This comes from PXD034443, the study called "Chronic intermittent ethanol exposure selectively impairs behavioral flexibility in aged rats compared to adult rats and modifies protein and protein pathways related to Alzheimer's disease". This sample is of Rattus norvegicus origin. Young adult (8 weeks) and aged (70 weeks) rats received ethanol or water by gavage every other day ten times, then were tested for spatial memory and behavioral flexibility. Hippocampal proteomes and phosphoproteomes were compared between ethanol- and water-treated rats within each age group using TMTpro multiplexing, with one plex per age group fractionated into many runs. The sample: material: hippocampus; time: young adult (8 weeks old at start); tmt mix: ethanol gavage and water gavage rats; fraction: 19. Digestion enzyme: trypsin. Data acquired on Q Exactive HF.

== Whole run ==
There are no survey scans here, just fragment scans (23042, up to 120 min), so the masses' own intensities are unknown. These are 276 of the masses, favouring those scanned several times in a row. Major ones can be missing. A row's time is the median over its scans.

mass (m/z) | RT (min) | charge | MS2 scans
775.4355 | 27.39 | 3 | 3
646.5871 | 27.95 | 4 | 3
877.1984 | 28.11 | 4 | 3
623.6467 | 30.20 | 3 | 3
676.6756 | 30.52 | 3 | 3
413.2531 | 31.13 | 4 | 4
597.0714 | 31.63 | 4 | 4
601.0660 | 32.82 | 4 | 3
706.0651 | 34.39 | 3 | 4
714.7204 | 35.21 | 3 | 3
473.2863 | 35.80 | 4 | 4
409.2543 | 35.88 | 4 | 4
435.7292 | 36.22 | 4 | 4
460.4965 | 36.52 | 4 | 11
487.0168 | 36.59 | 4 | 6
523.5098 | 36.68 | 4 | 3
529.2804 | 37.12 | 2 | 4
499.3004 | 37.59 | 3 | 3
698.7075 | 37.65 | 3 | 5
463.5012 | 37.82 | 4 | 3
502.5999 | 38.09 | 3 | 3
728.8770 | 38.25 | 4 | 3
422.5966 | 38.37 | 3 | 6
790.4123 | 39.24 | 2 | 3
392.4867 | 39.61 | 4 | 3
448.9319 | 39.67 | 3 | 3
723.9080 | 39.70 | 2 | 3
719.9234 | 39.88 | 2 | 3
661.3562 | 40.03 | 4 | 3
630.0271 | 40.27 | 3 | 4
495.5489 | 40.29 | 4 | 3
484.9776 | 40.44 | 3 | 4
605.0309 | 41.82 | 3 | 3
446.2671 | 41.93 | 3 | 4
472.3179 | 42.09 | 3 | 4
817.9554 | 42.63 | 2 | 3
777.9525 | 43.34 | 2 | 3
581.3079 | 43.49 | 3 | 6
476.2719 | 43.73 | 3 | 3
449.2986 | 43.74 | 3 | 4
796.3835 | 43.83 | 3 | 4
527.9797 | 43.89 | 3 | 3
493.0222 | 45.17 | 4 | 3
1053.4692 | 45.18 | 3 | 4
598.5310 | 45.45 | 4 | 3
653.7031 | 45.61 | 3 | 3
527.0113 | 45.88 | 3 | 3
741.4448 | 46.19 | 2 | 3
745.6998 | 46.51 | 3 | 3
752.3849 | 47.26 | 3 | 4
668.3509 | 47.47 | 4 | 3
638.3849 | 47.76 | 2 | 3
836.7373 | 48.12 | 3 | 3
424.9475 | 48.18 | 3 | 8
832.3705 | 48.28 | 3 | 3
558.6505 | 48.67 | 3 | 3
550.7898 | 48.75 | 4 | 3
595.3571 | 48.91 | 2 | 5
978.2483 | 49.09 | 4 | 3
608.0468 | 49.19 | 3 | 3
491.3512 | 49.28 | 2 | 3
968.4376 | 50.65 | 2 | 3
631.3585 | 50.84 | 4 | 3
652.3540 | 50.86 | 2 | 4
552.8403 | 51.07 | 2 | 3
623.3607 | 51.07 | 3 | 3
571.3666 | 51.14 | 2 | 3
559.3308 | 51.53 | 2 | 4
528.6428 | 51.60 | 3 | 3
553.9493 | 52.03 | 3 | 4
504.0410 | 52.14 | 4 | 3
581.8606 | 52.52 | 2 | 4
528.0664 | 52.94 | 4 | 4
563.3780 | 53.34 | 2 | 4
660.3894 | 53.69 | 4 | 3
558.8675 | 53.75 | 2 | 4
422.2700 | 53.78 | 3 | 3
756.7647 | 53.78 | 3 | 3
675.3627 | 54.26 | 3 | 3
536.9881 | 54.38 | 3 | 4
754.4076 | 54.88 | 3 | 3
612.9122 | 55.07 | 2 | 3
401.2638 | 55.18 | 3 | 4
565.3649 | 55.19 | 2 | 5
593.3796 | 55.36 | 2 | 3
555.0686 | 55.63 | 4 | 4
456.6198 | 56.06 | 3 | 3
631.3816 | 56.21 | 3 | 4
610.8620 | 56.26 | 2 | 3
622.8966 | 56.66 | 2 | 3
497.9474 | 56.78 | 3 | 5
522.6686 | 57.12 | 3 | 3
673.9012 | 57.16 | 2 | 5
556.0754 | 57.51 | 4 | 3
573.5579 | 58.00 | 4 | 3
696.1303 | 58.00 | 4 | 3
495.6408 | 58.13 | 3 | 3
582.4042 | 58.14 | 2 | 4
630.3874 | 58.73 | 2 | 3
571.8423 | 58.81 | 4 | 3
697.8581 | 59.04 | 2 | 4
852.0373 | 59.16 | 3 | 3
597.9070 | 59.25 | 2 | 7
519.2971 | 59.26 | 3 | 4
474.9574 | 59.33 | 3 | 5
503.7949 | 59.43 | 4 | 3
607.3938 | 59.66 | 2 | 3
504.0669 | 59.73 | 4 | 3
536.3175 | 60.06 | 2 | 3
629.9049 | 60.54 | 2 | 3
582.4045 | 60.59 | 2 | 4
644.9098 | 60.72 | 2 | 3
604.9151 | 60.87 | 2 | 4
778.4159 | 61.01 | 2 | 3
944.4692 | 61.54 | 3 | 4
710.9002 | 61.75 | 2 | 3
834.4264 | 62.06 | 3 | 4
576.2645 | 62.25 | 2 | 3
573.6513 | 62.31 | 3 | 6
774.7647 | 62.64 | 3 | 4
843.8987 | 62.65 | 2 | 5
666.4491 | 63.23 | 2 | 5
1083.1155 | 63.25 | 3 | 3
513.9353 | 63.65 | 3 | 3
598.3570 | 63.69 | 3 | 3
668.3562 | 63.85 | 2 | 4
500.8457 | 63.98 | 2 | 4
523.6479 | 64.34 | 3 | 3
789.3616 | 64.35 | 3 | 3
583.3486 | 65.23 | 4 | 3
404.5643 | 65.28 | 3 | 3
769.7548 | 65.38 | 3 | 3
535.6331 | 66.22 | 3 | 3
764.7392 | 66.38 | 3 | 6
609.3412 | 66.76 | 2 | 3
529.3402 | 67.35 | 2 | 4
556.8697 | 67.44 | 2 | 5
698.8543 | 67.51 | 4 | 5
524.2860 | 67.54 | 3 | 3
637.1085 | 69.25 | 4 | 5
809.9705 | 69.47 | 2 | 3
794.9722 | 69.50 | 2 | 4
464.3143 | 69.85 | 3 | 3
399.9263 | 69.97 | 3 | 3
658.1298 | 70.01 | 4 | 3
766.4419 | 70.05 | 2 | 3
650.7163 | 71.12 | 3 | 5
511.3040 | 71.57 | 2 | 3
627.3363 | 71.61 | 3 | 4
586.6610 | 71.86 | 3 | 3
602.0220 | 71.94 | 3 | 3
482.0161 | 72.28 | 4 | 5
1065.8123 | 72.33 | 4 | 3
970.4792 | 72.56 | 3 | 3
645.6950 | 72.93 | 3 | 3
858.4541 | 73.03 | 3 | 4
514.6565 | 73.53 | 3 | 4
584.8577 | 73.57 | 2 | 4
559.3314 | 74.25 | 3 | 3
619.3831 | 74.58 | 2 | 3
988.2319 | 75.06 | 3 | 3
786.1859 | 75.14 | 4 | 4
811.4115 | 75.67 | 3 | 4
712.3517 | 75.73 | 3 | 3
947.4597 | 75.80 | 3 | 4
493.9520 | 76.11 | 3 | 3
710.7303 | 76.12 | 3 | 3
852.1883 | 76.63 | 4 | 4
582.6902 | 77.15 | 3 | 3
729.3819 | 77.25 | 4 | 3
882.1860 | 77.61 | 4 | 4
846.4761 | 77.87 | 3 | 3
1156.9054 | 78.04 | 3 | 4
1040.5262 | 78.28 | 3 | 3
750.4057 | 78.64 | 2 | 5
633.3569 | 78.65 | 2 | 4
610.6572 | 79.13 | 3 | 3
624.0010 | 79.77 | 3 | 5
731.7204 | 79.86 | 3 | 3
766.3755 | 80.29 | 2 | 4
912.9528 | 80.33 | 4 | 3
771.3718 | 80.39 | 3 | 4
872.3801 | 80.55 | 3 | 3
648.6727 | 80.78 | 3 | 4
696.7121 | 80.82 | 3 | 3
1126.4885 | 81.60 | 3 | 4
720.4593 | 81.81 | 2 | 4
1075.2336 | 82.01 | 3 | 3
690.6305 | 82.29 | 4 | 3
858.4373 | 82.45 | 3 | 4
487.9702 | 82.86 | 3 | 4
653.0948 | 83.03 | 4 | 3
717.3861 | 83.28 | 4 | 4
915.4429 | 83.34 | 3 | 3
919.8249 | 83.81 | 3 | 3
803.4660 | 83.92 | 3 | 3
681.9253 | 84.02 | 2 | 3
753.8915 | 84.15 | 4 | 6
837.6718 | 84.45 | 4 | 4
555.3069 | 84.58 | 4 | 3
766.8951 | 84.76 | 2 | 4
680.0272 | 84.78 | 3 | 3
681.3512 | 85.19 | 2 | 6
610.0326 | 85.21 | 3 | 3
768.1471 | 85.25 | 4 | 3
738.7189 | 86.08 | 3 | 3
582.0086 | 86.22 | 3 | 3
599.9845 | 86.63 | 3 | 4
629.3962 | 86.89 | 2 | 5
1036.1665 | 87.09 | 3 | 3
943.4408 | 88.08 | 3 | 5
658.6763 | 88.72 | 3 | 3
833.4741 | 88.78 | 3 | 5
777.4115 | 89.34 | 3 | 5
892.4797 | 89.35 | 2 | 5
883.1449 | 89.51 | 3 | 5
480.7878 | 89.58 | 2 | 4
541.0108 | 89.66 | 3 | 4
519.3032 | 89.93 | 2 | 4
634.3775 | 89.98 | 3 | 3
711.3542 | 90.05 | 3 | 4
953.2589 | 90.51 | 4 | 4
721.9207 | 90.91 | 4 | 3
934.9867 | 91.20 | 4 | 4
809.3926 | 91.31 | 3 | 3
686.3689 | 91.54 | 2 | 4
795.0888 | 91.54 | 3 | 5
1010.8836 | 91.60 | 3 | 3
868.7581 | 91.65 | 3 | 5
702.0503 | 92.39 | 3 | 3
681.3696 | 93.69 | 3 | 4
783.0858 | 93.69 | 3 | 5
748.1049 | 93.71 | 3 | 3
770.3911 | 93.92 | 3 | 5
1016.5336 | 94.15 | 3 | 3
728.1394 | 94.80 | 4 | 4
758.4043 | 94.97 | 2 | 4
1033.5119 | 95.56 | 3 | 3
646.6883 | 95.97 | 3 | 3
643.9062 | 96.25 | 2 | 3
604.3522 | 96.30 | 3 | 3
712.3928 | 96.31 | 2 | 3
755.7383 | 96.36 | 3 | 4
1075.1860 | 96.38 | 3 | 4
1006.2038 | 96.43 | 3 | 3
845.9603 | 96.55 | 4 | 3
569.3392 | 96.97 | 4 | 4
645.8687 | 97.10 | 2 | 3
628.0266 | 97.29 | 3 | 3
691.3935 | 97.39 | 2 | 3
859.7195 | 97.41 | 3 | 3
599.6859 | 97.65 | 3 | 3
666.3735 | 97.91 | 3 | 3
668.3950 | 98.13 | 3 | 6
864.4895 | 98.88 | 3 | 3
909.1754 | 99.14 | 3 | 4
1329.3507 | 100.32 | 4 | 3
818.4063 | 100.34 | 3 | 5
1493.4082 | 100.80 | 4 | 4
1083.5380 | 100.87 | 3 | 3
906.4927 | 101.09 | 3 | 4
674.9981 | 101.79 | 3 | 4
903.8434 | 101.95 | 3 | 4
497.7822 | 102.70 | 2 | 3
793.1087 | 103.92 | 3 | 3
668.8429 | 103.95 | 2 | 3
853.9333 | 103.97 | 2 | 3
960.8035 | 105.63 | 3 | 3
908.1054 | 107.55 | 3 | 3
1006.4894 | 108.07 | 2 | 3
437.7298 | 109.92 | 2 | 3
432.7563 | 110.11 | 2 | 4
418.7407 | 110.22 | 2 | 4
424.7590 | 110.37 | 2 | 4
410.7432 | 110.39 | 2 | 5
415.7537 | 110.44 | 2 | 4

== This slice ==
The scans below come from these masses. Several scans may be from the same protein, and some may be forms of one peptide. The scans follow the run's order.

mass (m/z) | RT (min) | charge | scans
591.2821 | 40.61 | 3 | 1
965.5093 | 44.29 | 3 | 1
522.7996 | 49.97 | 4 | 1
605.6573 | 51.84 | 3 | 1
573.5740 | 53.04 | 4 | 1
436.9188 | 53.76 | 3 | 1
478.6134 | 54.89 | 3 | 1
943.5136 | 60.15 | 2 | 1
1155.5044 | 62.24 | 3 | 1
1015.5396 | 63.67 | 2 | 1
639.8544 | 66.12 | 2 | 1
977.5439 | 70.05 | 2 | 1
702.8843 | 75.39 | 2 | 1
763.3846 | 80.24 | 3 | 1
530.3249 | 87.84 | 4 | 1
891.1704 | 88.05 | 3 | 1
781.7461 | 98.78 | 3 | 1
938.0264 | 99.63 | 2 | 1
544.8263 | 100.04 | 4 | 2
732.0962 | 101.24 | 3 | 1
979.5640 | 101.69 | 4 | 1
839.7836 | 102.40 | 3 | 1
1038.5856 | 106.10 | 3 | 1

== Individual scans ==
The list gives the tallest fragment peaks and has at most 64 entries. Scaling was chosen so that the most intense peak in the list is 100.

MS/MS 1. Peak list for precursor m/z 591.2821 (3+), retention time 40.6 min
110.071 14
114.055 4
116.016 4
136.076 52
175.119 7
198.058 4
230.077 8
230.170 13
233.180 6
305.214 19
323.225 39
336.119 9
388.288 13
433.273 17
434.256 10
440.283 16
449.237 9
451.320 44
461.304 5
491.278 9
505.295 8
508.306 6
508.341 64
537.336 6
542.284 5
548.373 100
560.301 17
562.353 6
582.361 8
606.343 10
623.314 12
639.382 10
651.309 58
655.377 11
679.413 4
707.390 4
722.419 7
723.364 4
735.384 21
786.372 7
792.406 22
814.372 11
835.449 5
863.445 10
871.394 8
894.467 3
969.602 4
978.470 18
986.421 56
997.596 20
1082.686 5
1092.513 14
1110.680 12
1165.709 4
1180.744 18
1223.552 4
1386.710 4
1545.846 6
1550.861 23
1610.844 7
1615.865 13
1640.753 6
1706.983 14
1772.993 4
Fragment annotation: y2 at 508.341, b3 at 651.309, b6 at 986.421, immonium Y at 136.076, y1 at 451.320, cleaved tag at 305.214, a3 at 623.314, b4 at 814.372, y3 at 639.382, b1 at 434.256, b2 at 491.278, internal-YGD at 336.119, b5 at 871.394, y4-64 at 722.419, a4 at 786.372, y6-64 at 894.467
Likeliest peptide: (+304.21)-EGC(+57.02)YGDM(+15.99)MGK(+304.21) (50%) / (+304.21)-EGC(+57.02)YGDMM(+15.99)GK(+304.21) (50%)

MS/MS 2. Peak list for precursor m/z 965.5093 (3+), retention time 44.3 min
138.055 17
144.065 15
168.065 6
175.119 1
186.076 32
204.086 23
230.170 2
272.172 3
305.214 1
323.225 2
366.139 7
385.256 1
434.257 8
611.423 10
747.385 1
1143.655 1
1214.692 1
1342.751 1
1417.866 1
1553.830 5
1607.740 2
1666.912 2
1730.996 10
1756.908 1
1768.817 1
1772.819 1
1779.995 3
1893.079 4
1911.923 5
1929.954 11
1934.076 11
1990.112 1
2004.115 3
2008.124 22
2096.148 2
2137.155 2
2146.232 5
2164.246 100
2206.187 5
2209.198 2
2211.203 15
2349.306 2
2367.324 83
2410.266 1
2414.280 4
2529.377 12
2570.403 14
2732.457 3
Fragment annotation: Y0 at 2164.246, Y1 at 2367.324, HexNAc-H2O oxonium at 186.076, HexNAc oxonium at 204.086, HexNAc fragment oxonium at 138.055, HexNAc fragment oxonium at 144.065, y13 at 1730.996, y5 at 611.423, b1 at 434.257, HexHexNAc oxonium at 366.139, HexNAc-2H2O oxonium at 168.065, b9 at 1553.830, b12 at 1893.079, b11 at 1779.995, y2 at 272.172, b10 at 1666.912, y3 at 385.256, b4 at 747.385, y1 at 175.119, cleaved tag at 305.214, y10 at 1417.866
Likeliest peptide: (+304.21)-EPSEK(+304.21)TTGDIILPR + O-linked sugar of composition HexNAc2Hex2 (+730.264 Da) (site open) (90%)

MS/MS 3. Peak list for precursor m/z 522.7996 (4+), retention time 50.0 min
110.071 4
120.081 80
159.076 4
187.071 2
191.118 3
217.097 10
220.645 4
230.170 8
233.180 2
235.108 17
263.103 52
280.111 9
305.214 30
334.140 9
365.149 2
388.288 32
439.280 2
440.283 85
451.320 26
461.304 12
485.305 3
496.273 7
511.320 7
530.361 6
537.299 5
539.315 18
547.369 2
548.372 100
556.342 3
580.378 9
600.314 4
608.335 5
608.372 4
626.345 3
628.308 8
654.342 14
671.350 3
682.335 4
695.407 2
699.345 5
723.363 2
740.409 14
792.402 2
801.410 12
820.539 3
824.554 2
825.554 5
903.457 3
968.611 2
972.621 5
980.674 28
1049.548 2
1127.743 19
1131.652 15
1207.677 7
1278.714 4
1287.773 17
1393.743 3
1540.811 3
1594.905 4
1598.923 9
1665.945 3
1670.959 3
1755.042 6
Fragment annotation: y2 at 548.372, immonium F at 120.081, cleaved tag at 305.214, y3 at 980.674, y1 at 451.320, y4 at 1127.743, a2 at 539.315, y5 at 1287.773, internal-C(+57.02)FK(+304.21) at 740.409, b4 at 801.410, y2-18 at 530.361, b7 at 1540.811
Likeliest peptide: (+304.21)-FDAYC(+57.02)FK(+304.21)PK(+304.21) (99%)

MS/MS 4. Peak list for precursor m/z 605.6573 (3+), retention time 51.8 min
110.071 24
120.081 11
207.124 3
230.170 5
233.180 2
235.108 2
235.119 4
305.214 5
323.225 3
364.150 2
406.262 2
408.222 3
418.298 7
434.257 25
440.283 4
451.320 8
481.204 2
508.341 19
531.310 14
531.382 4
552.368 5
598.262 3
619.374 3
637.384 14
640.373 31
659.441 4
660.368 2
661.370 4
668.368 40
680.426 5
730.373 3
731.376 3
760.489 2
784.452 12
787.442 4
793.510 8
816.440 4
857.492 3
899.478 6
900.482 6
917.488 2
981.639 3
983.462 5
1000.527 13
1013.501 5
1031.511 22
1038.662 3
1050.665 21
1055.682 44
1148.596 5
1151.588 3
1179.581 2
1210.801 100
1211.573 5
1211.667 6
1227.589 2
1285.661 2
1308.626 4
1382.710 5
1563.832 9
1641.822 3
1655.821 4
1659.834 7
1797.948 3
Fragment annotation: b3 at 668.368, a3 at 640.373, b1 at 434.257, immonium H at 110.071, b6 at 1031.511, y2 at 508.341, b2 at 531.310, y3 at 637.384, y6 at 1000.527, y4 at 784.452, immonium F at 120.081, y1 at 451.320, y5 isotope at 900.482, y5 at 899.478, cleaved tag at 305.214, b6-18 at 1013.501, internal-PH at 235.119, internal-PHFTD at 598.262, internal-PH-28 at 207.124, y3-18 at 619.374, b4^2 at 408.222, a1 at 406.262, internal-FTD at 364.150
Likeliest peptide: (+304.21)-EPHFTDFEGK(+304.21) (99%)

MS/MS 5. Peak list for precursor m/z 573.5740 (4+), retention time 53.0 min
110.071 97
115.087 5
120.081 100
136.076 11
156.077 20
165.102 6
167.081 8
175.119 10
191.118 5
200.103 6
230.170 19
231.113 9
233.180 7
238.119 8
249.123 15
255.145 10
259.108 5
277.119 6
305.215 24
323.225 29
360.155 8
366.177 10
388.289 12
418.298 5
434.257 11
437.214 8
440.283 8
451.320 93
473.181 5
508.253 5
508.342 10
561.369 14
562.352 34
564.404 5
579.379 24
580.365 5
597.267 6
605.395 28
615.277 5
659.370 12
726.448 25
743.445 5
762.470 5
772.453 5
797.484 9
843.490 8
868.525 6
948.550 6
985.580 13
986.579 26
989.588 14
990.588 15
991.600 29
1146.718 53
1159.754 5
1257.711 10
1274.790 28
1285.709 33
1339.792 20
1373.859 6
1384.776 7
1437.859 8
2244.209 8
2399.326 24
Fragment annotation: y1 at 451.320, y2-18 at 562.352, b9 at 1285.709, cleaved tag at 305.215, a9 at 1257.711, b10 at 1384.776, y2 at 580.365
Likeliest peptide: (+304.21)-SPDRPLSVEVPTEEK(+304.21) (90%)

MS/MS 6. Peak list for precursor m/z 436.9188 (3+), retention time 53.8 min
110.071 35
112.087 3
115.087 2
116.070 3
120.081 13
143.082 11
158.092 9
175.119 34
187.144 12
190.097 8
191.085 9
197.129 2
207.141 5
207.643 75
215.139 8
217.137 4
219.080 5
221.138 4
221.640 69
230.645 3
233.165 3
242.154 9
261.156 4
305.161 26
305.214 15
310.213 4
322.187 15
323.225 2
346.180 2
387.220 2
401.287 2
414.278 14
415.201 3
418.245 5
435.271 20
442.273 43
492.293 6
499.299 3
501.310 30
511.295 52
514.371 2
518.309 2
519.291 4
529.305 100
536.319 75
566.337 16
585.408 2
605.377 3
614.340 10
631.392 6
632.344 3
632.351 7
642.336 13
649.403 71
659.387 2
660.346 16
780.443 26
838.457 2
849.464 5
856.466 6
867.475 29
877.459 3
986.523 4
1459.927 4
Fragment annotation: b2 at 529.305, y4 at 536.319, y5 at 649.403, b1^2 at 221.640, b2-18 at 511.295, b1 at 442.273, immonium H at 110.071, y1 at 175.119, a2 at 501.310, y7 at 867.475, y6 at 780.443, y2-17 at 305.161, y3 at 435.271, b3 at 660.346, cleaved tag at 305.214, y2 at 322.187, a1 at 414.278, immonium F at 120.081, b3-18 at 642.336, internal-LT-28 at 187.144, internal-SM-28 at 191.085, y1-17 at 158.092, internal-LT at 215.139, a3 at 632.351, y5-18 at 631.392, b5-18 at 856.466, y7-18 at 849.464, internal-SM at 219.080, y3-17 at 418.245, y5^3 at 217.137, y4-17 at 519.291, immonium R-17 at 112.087, internal-LT-18 at 197.129, b4^2 at 387.220, internal-MLT at 346.180, y4-18 at 518.309
Likeliest peptide: (+304.21)-HSMLTIFR (99%)

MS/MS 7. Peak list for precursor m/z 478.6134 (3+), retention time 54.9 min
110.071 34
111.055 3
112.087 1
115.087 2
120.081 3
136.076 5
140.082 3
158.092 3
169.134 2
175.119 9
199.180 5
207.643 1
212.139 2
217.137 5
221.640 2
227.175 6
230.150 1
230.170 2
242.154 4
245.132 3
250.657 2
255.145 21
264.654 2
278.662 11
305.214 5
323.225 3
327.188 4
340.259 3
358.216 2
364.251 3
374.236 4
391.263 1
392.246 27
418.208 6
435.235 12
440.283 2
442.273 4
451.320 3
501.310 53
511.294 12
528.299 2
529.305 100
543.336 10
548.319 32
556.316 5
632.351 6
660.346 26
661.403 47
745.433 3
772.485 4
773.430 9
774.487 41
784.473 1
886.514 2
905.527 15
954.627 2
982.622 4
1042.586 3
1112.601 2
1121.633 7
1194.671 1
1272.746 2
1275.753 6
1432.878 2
Fragment annotation: b2 at 529.305, a2 at 501.310, y5 at 661.403, y6 at 774.487, immonium H at 110.071, y4 at 548.319, b1 at 392.246, b3 at 660.346, y2-17 at 255.145, y7 at 905.527, b2-18 at 511.294, y3 at 435.235, y1 at 175.119, b4 at 773.430, a3 at 632.351, y3-17 at 418.208, internal-LL at 227.175, cleaved tag at 305.214, internal-ML-28 at 217.137, immonium Y at 136.076, internal-LL-28 at 199.180, a4 at 745.433, a1 at 364.251, internal-ML at 245.132, internal-LLL at 340.259, y8 at 1042.586, y1-17 at 158.092, b5 at 886.514, internal-MLL at 358.216, immonium R-17 at 112.087
Likeliest peptide: (+304.21)-SHMLLLYPR (99%)

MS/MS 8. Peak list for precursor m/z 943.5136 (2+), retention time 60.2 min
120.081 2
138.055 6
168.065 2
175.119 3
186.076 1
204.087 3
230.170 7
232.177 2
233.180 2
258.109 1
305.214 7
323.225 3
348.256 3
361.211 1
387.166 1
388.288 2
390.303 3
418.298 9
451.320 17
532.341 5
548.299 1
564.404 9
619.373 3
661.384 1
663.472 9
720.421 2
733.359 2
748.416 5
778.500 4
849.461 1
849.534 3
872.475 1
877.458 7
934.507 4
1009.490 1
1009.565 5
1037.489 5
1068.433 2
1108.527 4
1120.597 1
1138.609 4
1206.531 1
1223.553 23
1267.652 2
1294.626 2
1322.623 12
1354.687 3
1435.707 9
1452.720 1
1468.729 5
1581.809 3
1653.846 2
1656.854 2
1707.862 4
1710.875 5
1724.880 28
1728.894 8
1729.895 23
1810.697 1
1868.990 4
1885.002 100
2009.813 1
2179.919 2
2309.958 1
Fragment annotation: b8 at 1223.553, y1 at 451.320, b9 at 1322.623, b10 at 1435.707, y3 at 663.472, b1 at 418.298, y2 at 564.404, b5 at 877.458, cleaved tag at 305.214, b4 at 748.416, y10 at 1468.729, y6 at 1009.565, b6 at 1037.489, b2 at 532.341, y7 at 1138.609, y4 at 778.500, b7 at 1108.527, p-18^2 at 934.507, a1 at 390.303, y5 at 849.534, y9 at 1354.687, b3 at 619.373, y8 at 1267.652, a9 at 1294.626, a4 at 720.421, a6 at 1009.490, b8-17 at 1206.531, a5 at 849.461, y7-18 at 1120.597
Likeliest peptide: (+304.21)-LNSEEC(+57.02)ADVLK(+304.21) (99%)

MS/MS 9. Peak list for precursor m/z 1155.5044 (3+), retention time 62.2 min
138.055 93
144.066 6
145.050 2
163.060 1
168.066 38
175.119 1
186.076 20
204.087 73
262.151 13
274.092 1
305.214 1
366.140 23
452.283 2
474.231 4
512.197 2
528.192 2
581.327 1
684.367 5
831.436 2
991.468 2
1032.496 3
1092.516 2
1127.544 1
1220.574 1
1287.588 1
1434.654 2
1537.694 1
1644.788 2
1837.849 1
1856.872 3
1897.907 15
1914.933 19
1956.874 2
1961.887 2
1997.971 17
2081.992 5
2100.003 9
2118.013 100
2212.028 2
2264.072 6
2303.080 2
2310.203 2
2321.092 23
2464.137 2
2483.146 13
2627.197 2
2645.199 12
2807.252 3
Fragment annotation: Y1 at 2118.013, HexNAc fragment oxonium at 138.055, HexNAc oxonium at 204.087, HexNAc-2H2O oxonium at 168.066, Y2 at 2321.092, HexHexNAc oxonium at 366.140, HexNAc-H2O oxonium at 186.076, Y0 at 1914.933, Y3 at 2483.146, y2 at 262.151, Y4 at 2645.199, Y1+Fuc at 2264.072, HexNAc fragment oxonium at 144.066, y6 at 684.367, y4 at 474.231, Y5 at 2807.252, y8 at 991.468, y7 at 831.436, HexHexNAcFuc oxonium at 512.197, Hex2HexNAc oxonium at 528.192, y9 at 1092.516, b1 at 452.283, y1 at 175.119, b2 at 581.327, cleaved tag at 305.214, y10 at 1220.574
Likeliest peptide: (+304.21)-FENQTC(+57.02)FPLPDSR plus an N-glycan near 1550 Da; its composition is open (90%)

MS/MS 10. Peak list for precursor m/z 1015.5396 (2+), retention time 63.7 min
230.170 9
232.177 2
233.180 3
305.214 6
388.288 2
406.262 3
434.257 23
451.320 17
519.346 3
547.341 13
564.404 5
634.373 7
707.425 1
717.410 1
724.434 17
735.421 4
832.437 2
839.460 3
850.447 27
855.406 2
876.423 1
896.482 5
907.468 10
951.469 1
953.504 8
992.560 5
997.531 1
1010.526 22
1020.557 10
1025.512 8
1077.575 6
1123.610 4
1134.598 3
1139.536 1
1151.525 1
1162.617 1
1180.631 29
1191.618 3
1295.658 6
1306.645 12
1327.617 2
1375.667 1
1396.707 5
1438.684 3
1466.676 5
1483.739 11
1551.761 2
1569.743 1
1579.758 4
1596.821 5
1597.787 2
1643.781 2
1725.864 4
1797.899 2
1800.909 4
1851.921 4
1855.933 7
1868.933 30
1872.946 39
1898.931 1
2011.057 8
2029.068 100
Fragment annotation: y9 at 1180.631, b5 at 850.447, b1 at 434.257, y7 at 1010.526, y1 at 451.320, y3 at 724.434, b2 at 547.341, b11 at 1306.645, y12 at 1483.739, b7 at 1020.557, b6 at 907.468, y6 at 953.504, b3 at 634.373, b8 at 1077.575, cleaved tag at 305.214, y10 at 1295.658, y5 at 896.482, a7 at 992.560, y13 at 1596.821, y11 at 1396.707, b12 at 1466.676, y2 at 564.404, b13 at 1579.758, b4 at 735.421, y8 at 1123.610, y4 at 839.460, a2 at 519.346, b9 at 1134.598, a1 at 406.262, b10 at 1191.618, a12 at 1438.684, a13 at 1551.761, b5-18 at 832.437, b4-18 at 717.410, y9-18 at 1162.617, a4 at 707.425
Likeliest peptide: (+304.21)-EISTDGLGGGDC(+57.02)LK(+304.21) (99%)

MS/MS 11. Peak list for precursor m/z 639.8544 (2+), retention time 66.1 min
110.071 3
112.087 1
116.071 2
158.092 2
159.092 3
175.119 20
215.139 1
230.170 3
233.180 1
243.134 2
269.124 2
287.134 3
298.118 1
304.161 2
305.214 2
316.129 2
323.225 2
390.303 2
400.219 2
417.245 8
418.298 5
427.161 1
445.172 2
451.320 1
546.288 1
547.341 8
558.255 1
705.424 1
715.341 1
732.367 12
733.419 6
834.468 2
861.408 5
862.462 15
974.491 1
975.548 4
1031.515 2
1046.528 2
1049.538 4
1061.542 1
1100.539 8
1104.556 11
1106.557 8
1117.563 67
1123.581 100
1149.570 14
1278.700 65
Fragment annotation: p at 1278.700, y1 at 175.119, b4 at 862.462, y5 at 732.367, b2 at 547.341, y3 at 417.245, b3 at 733.419, y6 at 861.408, b1 at 418.298, b5 at 975.548, y2-17 at 287.134, immonium W at 159.092, cleaved tag at 305.214, y1-17 at 158.092, a1 at 390.303, y3-17 at 400.219, internal-EWE at 445.172, y2 at 304.161, a4 at 834.468, a3 at 705.424, internal-EWE-18 at 427.161, immonium R-17 at 112.087, y5-17 at 715.341, internal-EWEL at 558.255, y4 at 546.288
Likeliest peptide: (+304.21)-IEWELER (99%)

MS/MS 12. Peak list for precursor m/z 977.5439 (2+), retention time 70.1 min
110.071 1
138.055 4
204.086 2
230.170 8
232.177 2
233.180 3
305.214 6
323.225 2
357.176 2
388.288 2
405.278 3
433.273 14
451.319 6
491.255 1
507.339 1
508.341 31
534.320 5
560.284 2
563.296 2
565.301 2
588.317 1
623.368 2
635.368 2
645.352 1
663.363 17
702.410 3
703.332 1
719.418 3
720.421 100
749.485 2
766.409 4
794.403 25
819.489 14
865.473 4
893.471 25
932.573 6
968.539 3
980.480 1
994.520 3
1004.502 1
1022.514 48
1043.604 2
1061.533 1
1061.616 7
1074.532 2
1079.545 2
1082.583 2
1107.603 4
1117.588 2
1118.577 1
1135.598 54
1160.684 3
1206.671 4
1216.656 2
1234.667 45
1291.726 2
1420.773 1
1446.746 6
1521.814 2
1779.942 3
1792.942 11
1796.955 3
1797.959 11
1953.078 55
Fragment annotation: y4 at 720.421, b7 at 1135.598, b6 at 1022.514, b8 at 1234.667, y2 at 508.341, b4 at 794.403, b5 at 893.471, b3 at 663.363, y5 at 819.489, b1 at 433.273, y7 at 1061.616, b10 at 1446.746, cleaved tag at 305.214, y1 at 451.319, y6 at 932.573, b2 at 534.320, a7 at 1107.603, a4 at 766.409, a5 at 865.473, a8 at 1206.671, a6 at 994.520, p-18^2 at 968.539, y8 at 1160.684, y4-18 at 702.410, a1 at 405.278, y3 at 623.368, y9 at 1291.726, a3 at 635.368, b8-18 at 1216.656, y11 at 1521.814, y7-18 at 1043.604, b7-18 at 1117.588, b6-18 at 1004.502, b7-17 at 1118.577, y10 at 1420.773, b3-18 at 645.352
Likeliest peptide: (+304.21)-QTEMVELVPN(+0.98)GK(+304.21) (99%)

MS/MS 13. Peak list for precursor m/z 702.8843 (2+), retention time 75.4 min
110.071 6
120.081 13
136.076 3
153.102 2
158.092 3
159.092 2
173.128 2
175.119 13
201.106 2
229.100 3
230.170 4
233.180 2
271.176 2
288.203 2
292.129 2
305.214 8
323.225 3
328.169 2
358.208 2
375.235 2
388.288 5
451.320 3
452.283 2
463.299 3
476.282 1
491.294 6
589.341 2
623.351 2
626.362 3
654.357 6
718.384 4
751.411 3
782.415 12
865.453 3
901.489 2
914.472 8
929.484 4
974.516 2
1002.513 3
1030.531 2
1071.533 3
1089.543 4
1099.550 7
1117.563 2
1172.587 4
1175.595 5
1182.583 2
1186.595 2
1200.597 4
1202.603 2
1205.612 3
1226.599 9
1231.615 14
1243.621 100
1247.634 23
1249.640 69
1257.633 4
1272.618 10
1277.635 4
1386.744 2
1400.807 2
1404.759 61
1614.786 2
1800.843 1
Fragment annotation: p at 1404.759, immonium F at 120.081, y1 at 175.119, b3 at 782.415, y7 at 914.472, cleaved tag at 305.214, b6-18 at 1099.550, b2 at 654.357, b1 at 491.294, b4 at 929.484, a2 at 626.362, a1 at 463.299, y6 at 751.411, immonium Y at 136.076, y1-17 at 158.092, immonium W at 159.092, b6 at 1117.563, y5 at 623.351, b5 at 1030.531, y2-17 at 271.176, y3-17 at 358.208, y3 at 375.235, a4 at 901.489, y2 at 288.203, y4 at 476.282
Likeliest peptide: (+304.21)-WYQFTSLR (99%)

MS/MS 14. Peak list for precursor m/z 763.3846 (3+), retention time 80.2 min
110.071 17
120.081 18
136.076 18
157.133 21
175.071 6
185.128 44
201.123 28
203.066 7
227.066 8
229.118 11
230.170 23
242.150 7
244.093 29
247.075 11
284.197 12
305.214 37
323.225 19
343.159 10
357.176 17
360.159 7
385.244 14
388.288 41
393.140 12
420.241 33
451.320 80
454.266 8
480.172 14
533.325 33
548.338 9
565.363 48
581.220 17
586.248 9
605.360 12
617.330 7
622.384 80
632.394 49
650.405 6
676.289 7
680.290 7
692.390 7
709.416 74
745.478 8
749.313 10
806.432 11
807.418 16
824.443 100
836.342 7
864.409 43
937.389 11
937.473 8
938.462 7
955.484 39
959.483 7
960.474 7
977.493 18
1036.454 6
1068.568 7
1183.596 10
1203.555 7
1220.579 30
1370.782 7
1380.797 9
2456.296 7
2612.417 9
Fragment annotation: y5 at 824.443, y3 at 622.384, y1 at 451.320, y4 at 709.416, y2 at 565.363, b2 at 185.128, b8 at 864.409, y6 at 955.484, cleaved tag at 305.214, b11 at 1220.579, internal-QD at 244.093, internal-VT at 201.123, a2 at 157.133, immonium Y at 136.076, b9 at 977.493, internal-DIQ at 357.176, y5-17 at 807.418, internal-SYND at 480.172, b4 at 385.244, b3 at 284.197, y3-17 at 605.360, internal-YND at 393.140, internal-DI at 229.118, y5-18 at 806.432, internal-MD at 247.075, internal-NDI at 343.159, y8 at 1183.596, y2-17 at 548.338, b5-18 at 454.266, y6-18 at 937.473, internal-DS at 203.066, y4-17 at 692.390, internal-DLM at 360.159, b9-17 at 960.474, y6-17 at 938.462, y7 at 1068.568, b9-18 at 959.483, b6-18 at 617.330, b11-17 at 1203.555, internal-IQ at 242.150, internal-DS-28 at 175.071
Likeliest peptide: LAVTSYNDIQDLMDSGNK(+304.21) (99%)

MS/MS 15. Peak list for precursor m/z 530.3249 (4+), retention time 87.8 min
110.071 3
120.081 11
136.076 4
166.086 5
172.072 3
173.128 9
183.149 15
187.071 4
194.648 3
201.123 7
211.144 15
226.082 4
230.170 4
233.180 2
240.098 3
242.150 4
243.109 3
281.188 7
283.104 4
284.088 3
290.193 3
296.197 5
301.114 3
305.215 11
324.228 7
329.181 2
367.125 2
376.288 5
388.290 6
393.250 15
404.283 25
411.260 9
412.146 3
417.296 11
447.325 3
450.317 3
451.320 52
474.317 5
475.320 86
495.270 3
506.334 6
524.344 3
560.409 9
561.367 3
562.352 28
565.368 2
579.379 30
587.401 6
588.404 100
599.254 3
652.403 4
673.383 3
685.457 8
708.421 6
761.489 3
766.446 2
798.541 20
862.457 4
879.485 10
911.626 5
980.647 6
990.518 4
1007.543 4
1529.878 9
Fragment annotation: b3 at 588.404, b2 at 475.320, y1 at 451.320, y2 at 579.379, y2-17 at 562.352, b1 at 404.283, b5 at 798.541, internal-IP-28 at 183.149, internal-IP at 211.144, cleaved tag at 305.215, y5 at 879.485, internal-LS-28 at 173.128, a3 at 560.409, internal-PLLS at 411.260, b4 at 685.457, internal-LS at 201.123, internal-IPL at 324.228, y3 at 708.421, b7-18 at 980.647, a1 at 376.288, b6 at 911.626, internal-GE at 187.071, y6-17 at 990.518, internal-PLLSIQ at 652.403, y5-17 at 862.457, y6 at 1007.543, internal-NGE-18 at 283.104, internal-IQ at 242.150, y2-18 at 561.367, y6-18^2 at 495.270, internal-QN at 243.109, internal-PLLSI at 524.344, a2 at 447.325, internal-NG at 172.072, internal-NGE at 301.114, y2^2 at 290.193, internal-SIQ at 329.181
Likeliest peptide: (+304.21)-VAIPLLSIQNGEQK(+304.21) (99%)

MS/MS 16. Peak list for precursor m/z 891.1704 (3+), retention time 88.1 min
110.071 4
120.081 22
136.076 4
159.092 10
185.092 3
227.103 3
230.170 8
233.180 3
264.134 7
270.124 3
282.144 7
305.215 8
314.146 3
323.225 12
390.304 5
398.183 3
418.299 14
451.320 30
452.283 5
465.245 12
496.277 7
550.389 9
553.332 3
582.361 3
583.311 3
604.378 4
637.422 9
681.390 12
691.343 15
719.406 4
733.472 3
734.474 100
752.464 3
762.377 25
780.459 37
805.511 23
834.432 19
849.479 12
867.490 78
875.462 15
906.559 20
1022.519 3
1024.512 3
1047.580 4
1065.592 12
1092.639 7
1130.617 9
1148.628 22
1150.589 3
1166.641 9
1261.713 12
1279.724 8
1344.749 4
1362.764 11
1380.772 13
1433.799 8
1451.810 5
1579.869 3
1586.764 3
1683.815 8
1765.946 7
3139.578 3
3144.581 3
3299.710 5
Fragment annotation: y4 at 734.474, b5 at 867.490, b4 at 780.459, y1 at 451.320, y5 at 805.511, immonium F at 120.081, b8-18 at 1148.628, y6 at 906.559, b10 at 1380.772, b7 at 1065.592, b9-18 at 1261.713, b3 at 681.390, b5-18 at 849.479, b10-18 at 1362.764, immonium W at 159.092, y2 at 550.389, y3 at 637.422, b8 at 1166.641, b9 at 1279.724, b11-18 at 1433.799, cleaved tag at 305.215, b13 at 1765.946, y7 at 1092.639, b1 at 452.283, b11 at 1451.810, b7-18 at 1047.580, internal-SP at 185.092, a4 at 752.464, b2 at 553.332, b12 at 1579.869
Likeliest peptide: (+304.21)-FTQVSPTTLTAQWTAPSVK(+304.21) (99%)

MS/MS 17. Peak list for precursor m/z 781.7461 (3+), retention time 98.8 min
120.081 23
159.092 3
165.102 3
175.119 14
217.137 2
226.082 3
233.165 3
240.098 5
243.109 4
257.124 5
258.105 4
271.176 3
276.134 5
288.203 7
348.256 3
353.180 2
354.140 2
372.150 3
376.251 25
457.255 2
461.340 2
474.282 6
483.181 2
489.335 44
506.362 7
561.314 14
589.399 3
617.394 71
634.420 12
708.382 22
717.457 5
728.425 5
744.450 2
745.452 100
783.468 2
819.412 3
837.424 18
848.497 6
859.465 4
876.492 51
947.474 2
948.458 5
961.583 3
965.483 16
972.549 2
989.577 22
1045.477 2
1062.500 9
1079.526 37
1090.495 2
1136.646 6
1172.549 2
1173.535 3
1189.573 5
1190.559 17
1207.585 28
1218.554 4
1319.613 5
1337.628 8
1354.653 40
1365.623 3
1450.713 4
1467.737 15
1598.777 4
Fragment annotation: b4 at 745.452, b3 at 617.394, b5 at 876.492, b2 at 489.335, y10 at 1354.653, y8 at 1079.526, y9 at 1207.585, b1 at 376.251, immonium F at 120.081, b6 at 989.577, y5 at 708.382, y6 at 837.424, y9-17 at 1190.559, y7 at 965.483, y11 at 1467.737, y1 at 175.119, y4 at 561.314, y8-17 at 1062.500, y10-17 at 1337.628, y2 at 288.203, a5 at 848.497, y3 at 474.282, b7 at 1136.646, a4 at 717.457, y7-17 at 948.458, internal-FQ at 276.134, y9-18 at 1189.573, internal-QQ at 257.124, b4-17 at 728.425, y12 at 1598.777, y11-17 at 1450.713, b5-17 at 859.465, internal-QN at 243.109, a3 at 589.399, internal-NQE at 372.150, y2-17 at 271.176, a1 at 348.256, y6-18 at 819.412, immonium W at 159.092, a6 at 961.583, a2 at 461.340, b6-17 at 972.549, internal-NQE-18 at 354.140, y7-18 at 947.474, y3-17 at 457.255
Likeliest peptide: (+304.21)-AIQQMLFQNQEFSWLR (99%)

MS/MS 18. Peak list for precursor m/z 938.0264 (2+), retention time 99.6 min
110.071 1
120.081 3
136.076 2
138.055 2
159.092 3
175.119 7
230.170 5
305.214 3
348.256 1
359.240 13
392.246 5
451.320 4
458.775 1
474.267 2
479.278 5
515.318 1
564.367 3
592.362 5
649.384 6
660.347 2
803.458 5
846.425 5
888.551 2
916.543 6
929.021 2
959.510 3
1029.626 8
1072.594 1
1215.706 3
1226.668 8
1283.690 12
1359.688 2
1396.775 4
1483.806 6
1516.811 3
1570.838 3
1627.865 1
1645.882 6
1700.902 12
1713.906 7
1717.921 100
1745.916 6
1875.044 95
Fragment annotation: p at 1875.044, y3 at 359.240, y11 at 1283.690, y10 at 1226.668, b8 at 1029.626, y1 at 175.119, y13 at 1483.806, b4 at 649.384, b7 at 916.543, b3 at 592.362, b1 at 392.246, b2 at 479.278, y6 at 846.425, b6 at 803.458, y12 at 1396.775, immonium W at 159.092, b9 at 1215.706, b11 at 1516.811, cleaved tag at 305.214, y7 at 959.510, a3 at 564.367, y5 at 660.347, p-18^2 at 929.021, a7 at 888.551, y4 at 474.267, y8 at 1072.594
Likeliest peptide: (+304.21)-SSLGPGLLWWDLAR (99%)

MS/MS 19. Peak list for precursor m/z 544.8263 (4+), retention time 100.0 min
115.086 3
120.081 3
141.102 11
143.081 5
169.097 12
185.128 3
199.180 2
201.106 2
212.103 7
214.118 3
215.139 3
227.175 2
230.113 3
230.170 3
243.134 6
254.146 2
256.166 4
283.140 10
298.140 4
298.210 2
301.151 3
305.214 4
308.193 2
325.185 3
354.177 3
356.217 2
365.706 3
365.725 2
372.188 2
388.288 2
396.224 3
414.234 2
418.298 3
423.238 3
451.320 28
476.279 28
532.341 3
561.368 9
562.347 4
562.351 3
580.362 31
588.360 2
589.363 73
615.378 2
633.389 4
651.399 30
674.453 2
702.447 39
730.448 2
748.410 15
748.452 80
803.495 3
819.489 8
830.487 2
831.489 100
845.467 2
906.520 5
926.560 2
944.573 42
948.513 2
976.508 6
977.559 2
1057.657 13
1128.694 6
Fragment annotation: b5 at 831.489, y4 at 748.452, b3 at 589.363, b6 at 944.573, b4 at 702.447, y2 at 580.362, y3 at 651.399, y1 at 451.320, b2 at 476.279, b7 at 1057.657, internal-AP at 169.097, internal-AP-28 at 141.102, a3 at 561.368, y5 at 819.489, internal-AAS-18 at 212.103, b8 at 1128.694, internal-LE at 243.134, y6 at 906.520, internal-AA at 143.081, y3-18 at 633.389, cleaved tag at 305.214, internal-PAE at 298.140, internal-LAA at 256.166, y2-18 at 562.351, internal-AAAS at 301.151, internal-LA at 185.128, a5 at 803.495, internal-AAA at 214.118, internal-AA-28 at 115.086, internal-AAS at 230.113, internal-LE-28 at 215.139, y4-18^2 at 365.725, internal-LLA at 298.210, internal-LL at 227.175, b6-18 at 926.560, internal-LL-28 at 199.180, a4 at 674.453, y4-18 at 730.448, y7 at 977.559, internal-LLE at 356.217
Likeliest peptide: (+304.21)-GNLLELLAAASAPAEK(+304.21) (99%)

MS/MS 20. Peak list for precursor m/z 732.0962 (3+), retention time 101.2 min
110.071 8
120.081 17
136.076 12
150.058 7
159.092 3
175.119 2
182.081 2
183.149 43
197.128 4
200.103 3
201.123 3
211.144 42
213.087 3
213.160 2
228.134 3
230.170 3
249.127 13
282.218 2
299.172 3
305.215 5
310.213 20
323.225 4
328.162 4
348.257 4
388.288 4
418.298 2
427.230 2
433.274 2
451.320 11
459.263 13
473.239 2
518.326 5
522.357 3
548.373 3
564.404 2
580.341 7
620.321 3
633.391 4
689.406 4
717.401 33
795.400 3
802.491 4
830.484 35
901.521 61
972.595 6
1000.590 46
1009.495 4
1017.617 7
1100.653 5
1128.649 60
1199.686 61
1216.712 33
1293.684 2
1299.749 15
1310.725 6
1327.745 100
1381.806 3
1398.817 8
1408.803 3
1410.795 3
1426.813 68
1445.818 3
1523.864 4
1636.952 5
Fragment annotation: b10 at 1327.745, b11 at 1426.813, b6 at 901.521, b9 at 1199.686, b8 at 1128.649, b7 at 1000.590, internal-PI-28 at 183.149, internal-PI at 211.144, b5 at 830.484, b4 at 717.401, internal-VPI at 310.213, immonium F at 120.081, a10 at 1299.749, y2 at 249.127, y4 at 459.263, a11 at 1398.817, immonium H at 110.071, b3 at 580.341, y1 at 150.058, b10-17 at 1310.725, a7 at 972.595, b13 at 1636.952, cleaved tag at 305.215, a8 at 1100.653, internal-QAQ at 328.162, b12 at 1523.864, a4 at 689.406, a5 at 802.491, internal-VP at 197.128, b11-18 at 1408.803, internal-VQ at 228.134, internal-QA at 200.103, internal-AVQ at 299.172, internal-VQAQ at 427.230, internal-IV at 213.160, b2 at 433.274
Likeliest peptide: (+304.21)-GAFHLAVQAQVPIVPIVM (99%)

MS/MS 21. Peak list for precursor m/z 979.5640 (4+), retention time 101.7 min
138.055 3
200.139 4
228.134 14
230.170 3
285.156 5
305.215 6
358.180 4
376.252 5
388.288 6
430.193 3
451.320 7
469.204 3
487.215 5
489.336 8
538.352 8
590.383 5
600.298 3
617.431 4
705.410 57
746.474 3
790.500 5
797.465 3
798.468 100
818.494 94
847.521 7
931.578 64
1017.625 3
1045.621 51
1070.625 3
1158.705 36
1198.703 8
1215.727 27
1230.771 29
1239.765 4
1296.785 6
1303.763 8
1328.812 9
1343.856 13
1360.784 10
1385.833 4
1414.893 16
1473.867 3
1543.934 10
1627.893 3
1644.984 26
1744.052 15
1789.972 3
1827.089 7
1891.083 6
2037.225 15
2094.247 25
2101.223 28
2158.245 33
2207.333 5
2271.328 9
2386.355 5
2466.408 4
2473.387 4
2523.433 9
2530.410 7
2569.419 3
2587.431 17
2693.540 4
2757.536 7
Fragment annotation: y4 at 798.468, b5 at 818.494, b6 at 931.578, b4 at 705.410, b7 at 1045.621, b8 at 1158.705, y14 at 2158.245, y5 at 1230.771, y13 at 2101.223, b9 at 1215.727, y9 at 1644.984, y14-64 at 2094.247, y19 at 2587.431, y7 at 1414.893, y13-64 at 2037.225, y10 at 1744.052, internal-IN at 228.134, y6 at 1343.856, y8 at 1543.934, y15 at 2271.328, y19-64 at 2523.433, b10 at 1328.812, y2 at 538.352, b9-17 at 1198.703, b2 at 489.336, y1 at 451.320, y18 at 2530.410, y11-64 at 1827.089, y21 at 2757.536, cleaved tag at 305.215, y11 at 1891.083, a5 at 790.500, y16 at 2386.355, internal-NIG at 285.156, y15-64 at 2207.333, b1 at 376.252, b3 at 590.383, y21-64 at 2693.540, y17 at 2473.387, internal-PLM(+15.99) at 358.180, b11 at 1385.833, internal-IN-28 at 200.139, y18-64 at 2466.408, internal-ALK(+304.21) at 617.431, a7 at 1017.625, b14-17 at 1627.893, y19-18 at 2569.419, internal-EALK(+304.21) at 746.474, y14-18^2 at 1070.625
Likeliest peptide: (+304.21)-AITDIINIGIGGSDLGPLM(+15.99)VTEALK(+304.21)PYSK(+304.21) (99%)

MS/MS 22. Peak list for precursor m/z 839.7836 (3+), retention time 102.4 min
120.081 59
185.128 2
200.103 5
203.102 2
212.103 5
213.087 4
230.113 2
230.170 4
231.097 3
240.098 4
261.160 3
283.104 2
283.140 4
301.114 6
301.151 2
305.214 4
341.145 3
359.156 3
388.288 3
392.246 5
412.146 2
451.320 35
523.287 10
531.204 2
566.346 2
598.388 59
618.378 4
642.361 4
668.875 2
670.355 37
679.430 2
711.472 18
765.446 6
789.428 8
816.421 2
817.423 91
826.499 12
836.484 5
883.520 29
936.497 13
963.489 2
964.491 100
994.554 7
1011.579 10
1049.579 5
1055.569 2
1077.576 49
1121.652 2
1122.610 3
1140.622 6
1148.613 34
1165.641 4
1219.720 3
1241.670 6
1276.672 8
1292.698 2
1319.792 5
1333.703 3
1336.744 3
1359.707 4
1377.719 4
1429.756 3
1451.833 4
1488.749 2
Fragment annotation: b5 at 964.491, b4 at 817.423, immonium F at 120.081, y2 at 598.388, b6 at 1077.576, b3 at 670.355, y1 at 451.320, b7 at 1148.613, y5 at 883.520, y3 at 711.472, a5 at 936.497, y4 at 826.499, b2 at 523.287, y6 at 1011.579, b8 at 1276.672, a4 at 789.428, y6-17 at 994.554, y7 at 1140.622, y8 at 1241.670, internal-QGD at 301.114, a6 at 1049.579, internal-QT-18 at 212.103, internal-AQ at 200.103, b1 at 392.246, b9 at 1377.719, internal-AQT-18 at 283.140, b9-18 at 1359.707, cleaved tag at 305.214, a3 at 642.361, internal-TE-18 at 213.087, internal-TE at 231.097, internal-QTE-18 at 341.145, internal-QTE at 359.156, y7-18 at 1122.610, internal-FL at 261.160, internal-QT at 230.113, internal-TE-28 at 203.102, b10-18 at 1488.749, internal-LA at 185.128, internal-AQT at 301.151
Likeliest peptide: (+304.21)-SMFFFLAQTEQGDIFK(+304.21) (99%)

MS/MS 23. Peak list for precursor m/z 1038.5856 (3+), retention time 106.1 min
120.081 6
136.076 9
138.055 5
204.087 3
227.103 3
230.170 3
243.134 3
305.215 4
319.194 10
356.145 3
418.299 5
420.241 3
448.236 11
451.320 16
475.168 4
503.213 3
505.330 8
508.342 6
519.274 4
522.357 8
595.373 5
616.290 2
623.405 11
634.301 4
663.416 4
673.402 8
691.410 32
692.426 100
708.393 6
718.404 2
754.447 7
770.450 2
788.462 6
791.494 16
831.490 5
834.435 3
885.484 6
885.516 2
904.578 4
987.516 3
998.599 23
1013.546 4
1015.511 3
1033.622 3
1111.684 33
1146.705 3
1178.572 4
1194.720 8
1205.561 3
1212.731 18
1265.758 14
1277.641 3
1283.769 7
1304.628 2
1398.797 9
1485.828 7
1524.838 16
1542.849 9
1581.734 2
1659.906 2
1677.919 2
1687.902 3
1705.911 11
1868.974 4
Fragment annotation: y4 at 692.426, b7 at 1111.684, b3 at 691.410, b6 at 998.599, b8 at 1212.731, y1 at 451.320, b12-18 at 1524.838, y5 at 791.494, b9-18 at 1265.758, b13 at 1705.911, b12 at 1542.849, immonium Y at 136.076, b10 at 1398.797, b3-18 at 673.402, b8-18 at 1194.720, b2 at 505.330, b11 at 1485.828, b9 at 1283.769, b4 at 788.462, y2 at 508.342, y3 at 595.373, b1 at 418.299, y6 at 904.578, a3 at 663.416, cleaved tag at 305.215, b14 at 1868.974, y7 at 1033.622, internal-LE at 243.134, y8 at 1146.705, b13-18 at 1687.902, b4-18 at 770.450, a13 at 1677.919, b5 at 885.516
Likeliest peptide: (+304.21)-LSWPPLLTADSGYYVLELVPSGK(+304.21) (99%)

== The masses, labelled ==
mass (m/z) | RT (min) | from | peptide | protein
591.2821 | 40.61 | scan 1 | (+304.21)-EGC(+57.02)YGDM(+15.99)MGK(+304.21) (site uncertain) | Vcan
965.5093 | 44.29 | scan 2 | (+304.21)-EPSEK(+304.21)TTGDIILPR, carrying O-linked sugar of composition HexNAc2Hex2 (+730.264 Da) at an undetermined site | Vcan
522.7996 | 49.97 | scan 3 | (+304.21)-FDAYC(+57.02)FK(+304.21)PK(+304.21) | Vcan
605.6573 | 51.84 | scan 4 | (+304.21)-EPHFTDFEGK(+304.21) | Slc38a3
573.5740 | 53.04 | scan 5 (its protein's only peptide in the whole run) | (+304.21)-SPDRPLSVEVPTEEK(+304.21) | Psd3 (rests on one peptide)
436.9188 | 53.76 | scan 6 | (+304.21)-HSMLTIFR | Agpat1
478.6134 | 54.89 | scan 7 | (+304.21)-SHMLLLYPR | Wdr11
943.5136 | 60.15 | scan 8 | (+304.21)-LNSEEC(+57.02)ADVLK(+304.21) | Wdr11
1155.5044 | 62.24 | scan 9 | (+304.21)-FENQTC(+57.02)FPLPDSR with an N-glycan of about 1550 Da, composition not settled | Vcan
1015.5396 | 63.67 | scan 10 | (+304.21)-EISTDGLGGGDC(+57.02)LK(+304.21) | Agpat1
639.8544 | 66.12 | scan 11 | (+304.21)-IEWELER | Iqsec3
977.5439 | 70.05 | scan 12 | (+304.21)-QTEMVELVPN(+0.98)GK(+304.21) | Slc38a3
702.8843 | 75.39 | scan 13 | (+304.21)-WYQFTSLR | Kif1a
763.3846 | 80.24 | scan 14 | LAVTSYNDIQDLMDSGNK(+304.21) | Kif1a
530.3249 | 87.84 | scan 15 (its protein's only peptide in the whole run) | (+304.21)-VAIPLLSIQNGEQK(+304.21) | Mctp1 (rests on one peptide)
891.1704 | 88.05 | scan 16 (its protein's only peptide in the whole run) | (+304.21)-FTQVSPTTLTAQWTAPSVK(+304.21) | Fn1 (rests on one peptide)
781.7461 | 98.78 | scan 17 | (+304.21)-AIQQMLFQNQEFSWLR | Slc38a3
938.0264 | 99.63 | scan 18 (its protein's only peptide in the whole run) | (+304.21)-SSLGPGLLWWDLAR | Slc5a5 (rests on one peptide)
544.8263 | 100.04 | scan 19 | (+304.21)-GNLLELLAAASAPAEK(+304.21) | Vwa1
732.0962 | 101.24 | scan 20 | (+304.21)-GAFHLAVQAQVPIVPIVM | Agpat1
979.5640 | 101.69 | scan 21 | (+304.21)-AITDIINIGIGGSDLGPLM(+15.99)VTEALK(+304.21)PYSK(+304.21) | Gpi
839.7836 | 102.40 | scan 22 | (+304.21)-SMFFFLAQTEQGDIFK(+304.21) | Sf3b3
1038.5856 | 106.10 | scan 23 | (+304.21)-LSWPPLLTADSGYYVLELVPSGK(+304.21) | Vwa1

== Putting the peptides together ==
- Scans 1, 2, 3 and 9: 4 peptides of Versican core protein (Vcan, D4A8Y6). These scans cover residues 215-224, 328-349 and 1218-1231 of its 3357 residues.
- Scans 4, 12 and 17: 3 peptides of Sodium-coupled neutral amino acid transporter 3 (Slc38a3, Q9JHZ9). These scans cover residues 6-17, 55-64 and 391-406 of its 504 residues.
- Scans 6, 10 and 20: 3 peptides of 1-acyl-sn-glycerol-3-phosphate acyltransferase (Agpat1, F7EQT9). These scans cover residues 274-291 and 337-358 of its 368 residues.
- Scans 7 and 8: 2 peptides of WD repeat domain 11 (Wdr11, A0A8I6ACB1). These scans cover residues 258-266 and 1100-1110 of its 1224 residues.
- Scans 13 and 14: 2 peptides of Kinesin-like protein KIF1A (Kif1a, F1M4A4). These scans cover residues 184-201 and 725-732 of its 1707 residues.
- Scans 19 and 23: 2 peptides of von Willebrand factor A domain-containing protein 1 (Vwa1, Q642A6). These scans cover residues 173-188 and 230-252 of its 415 residues.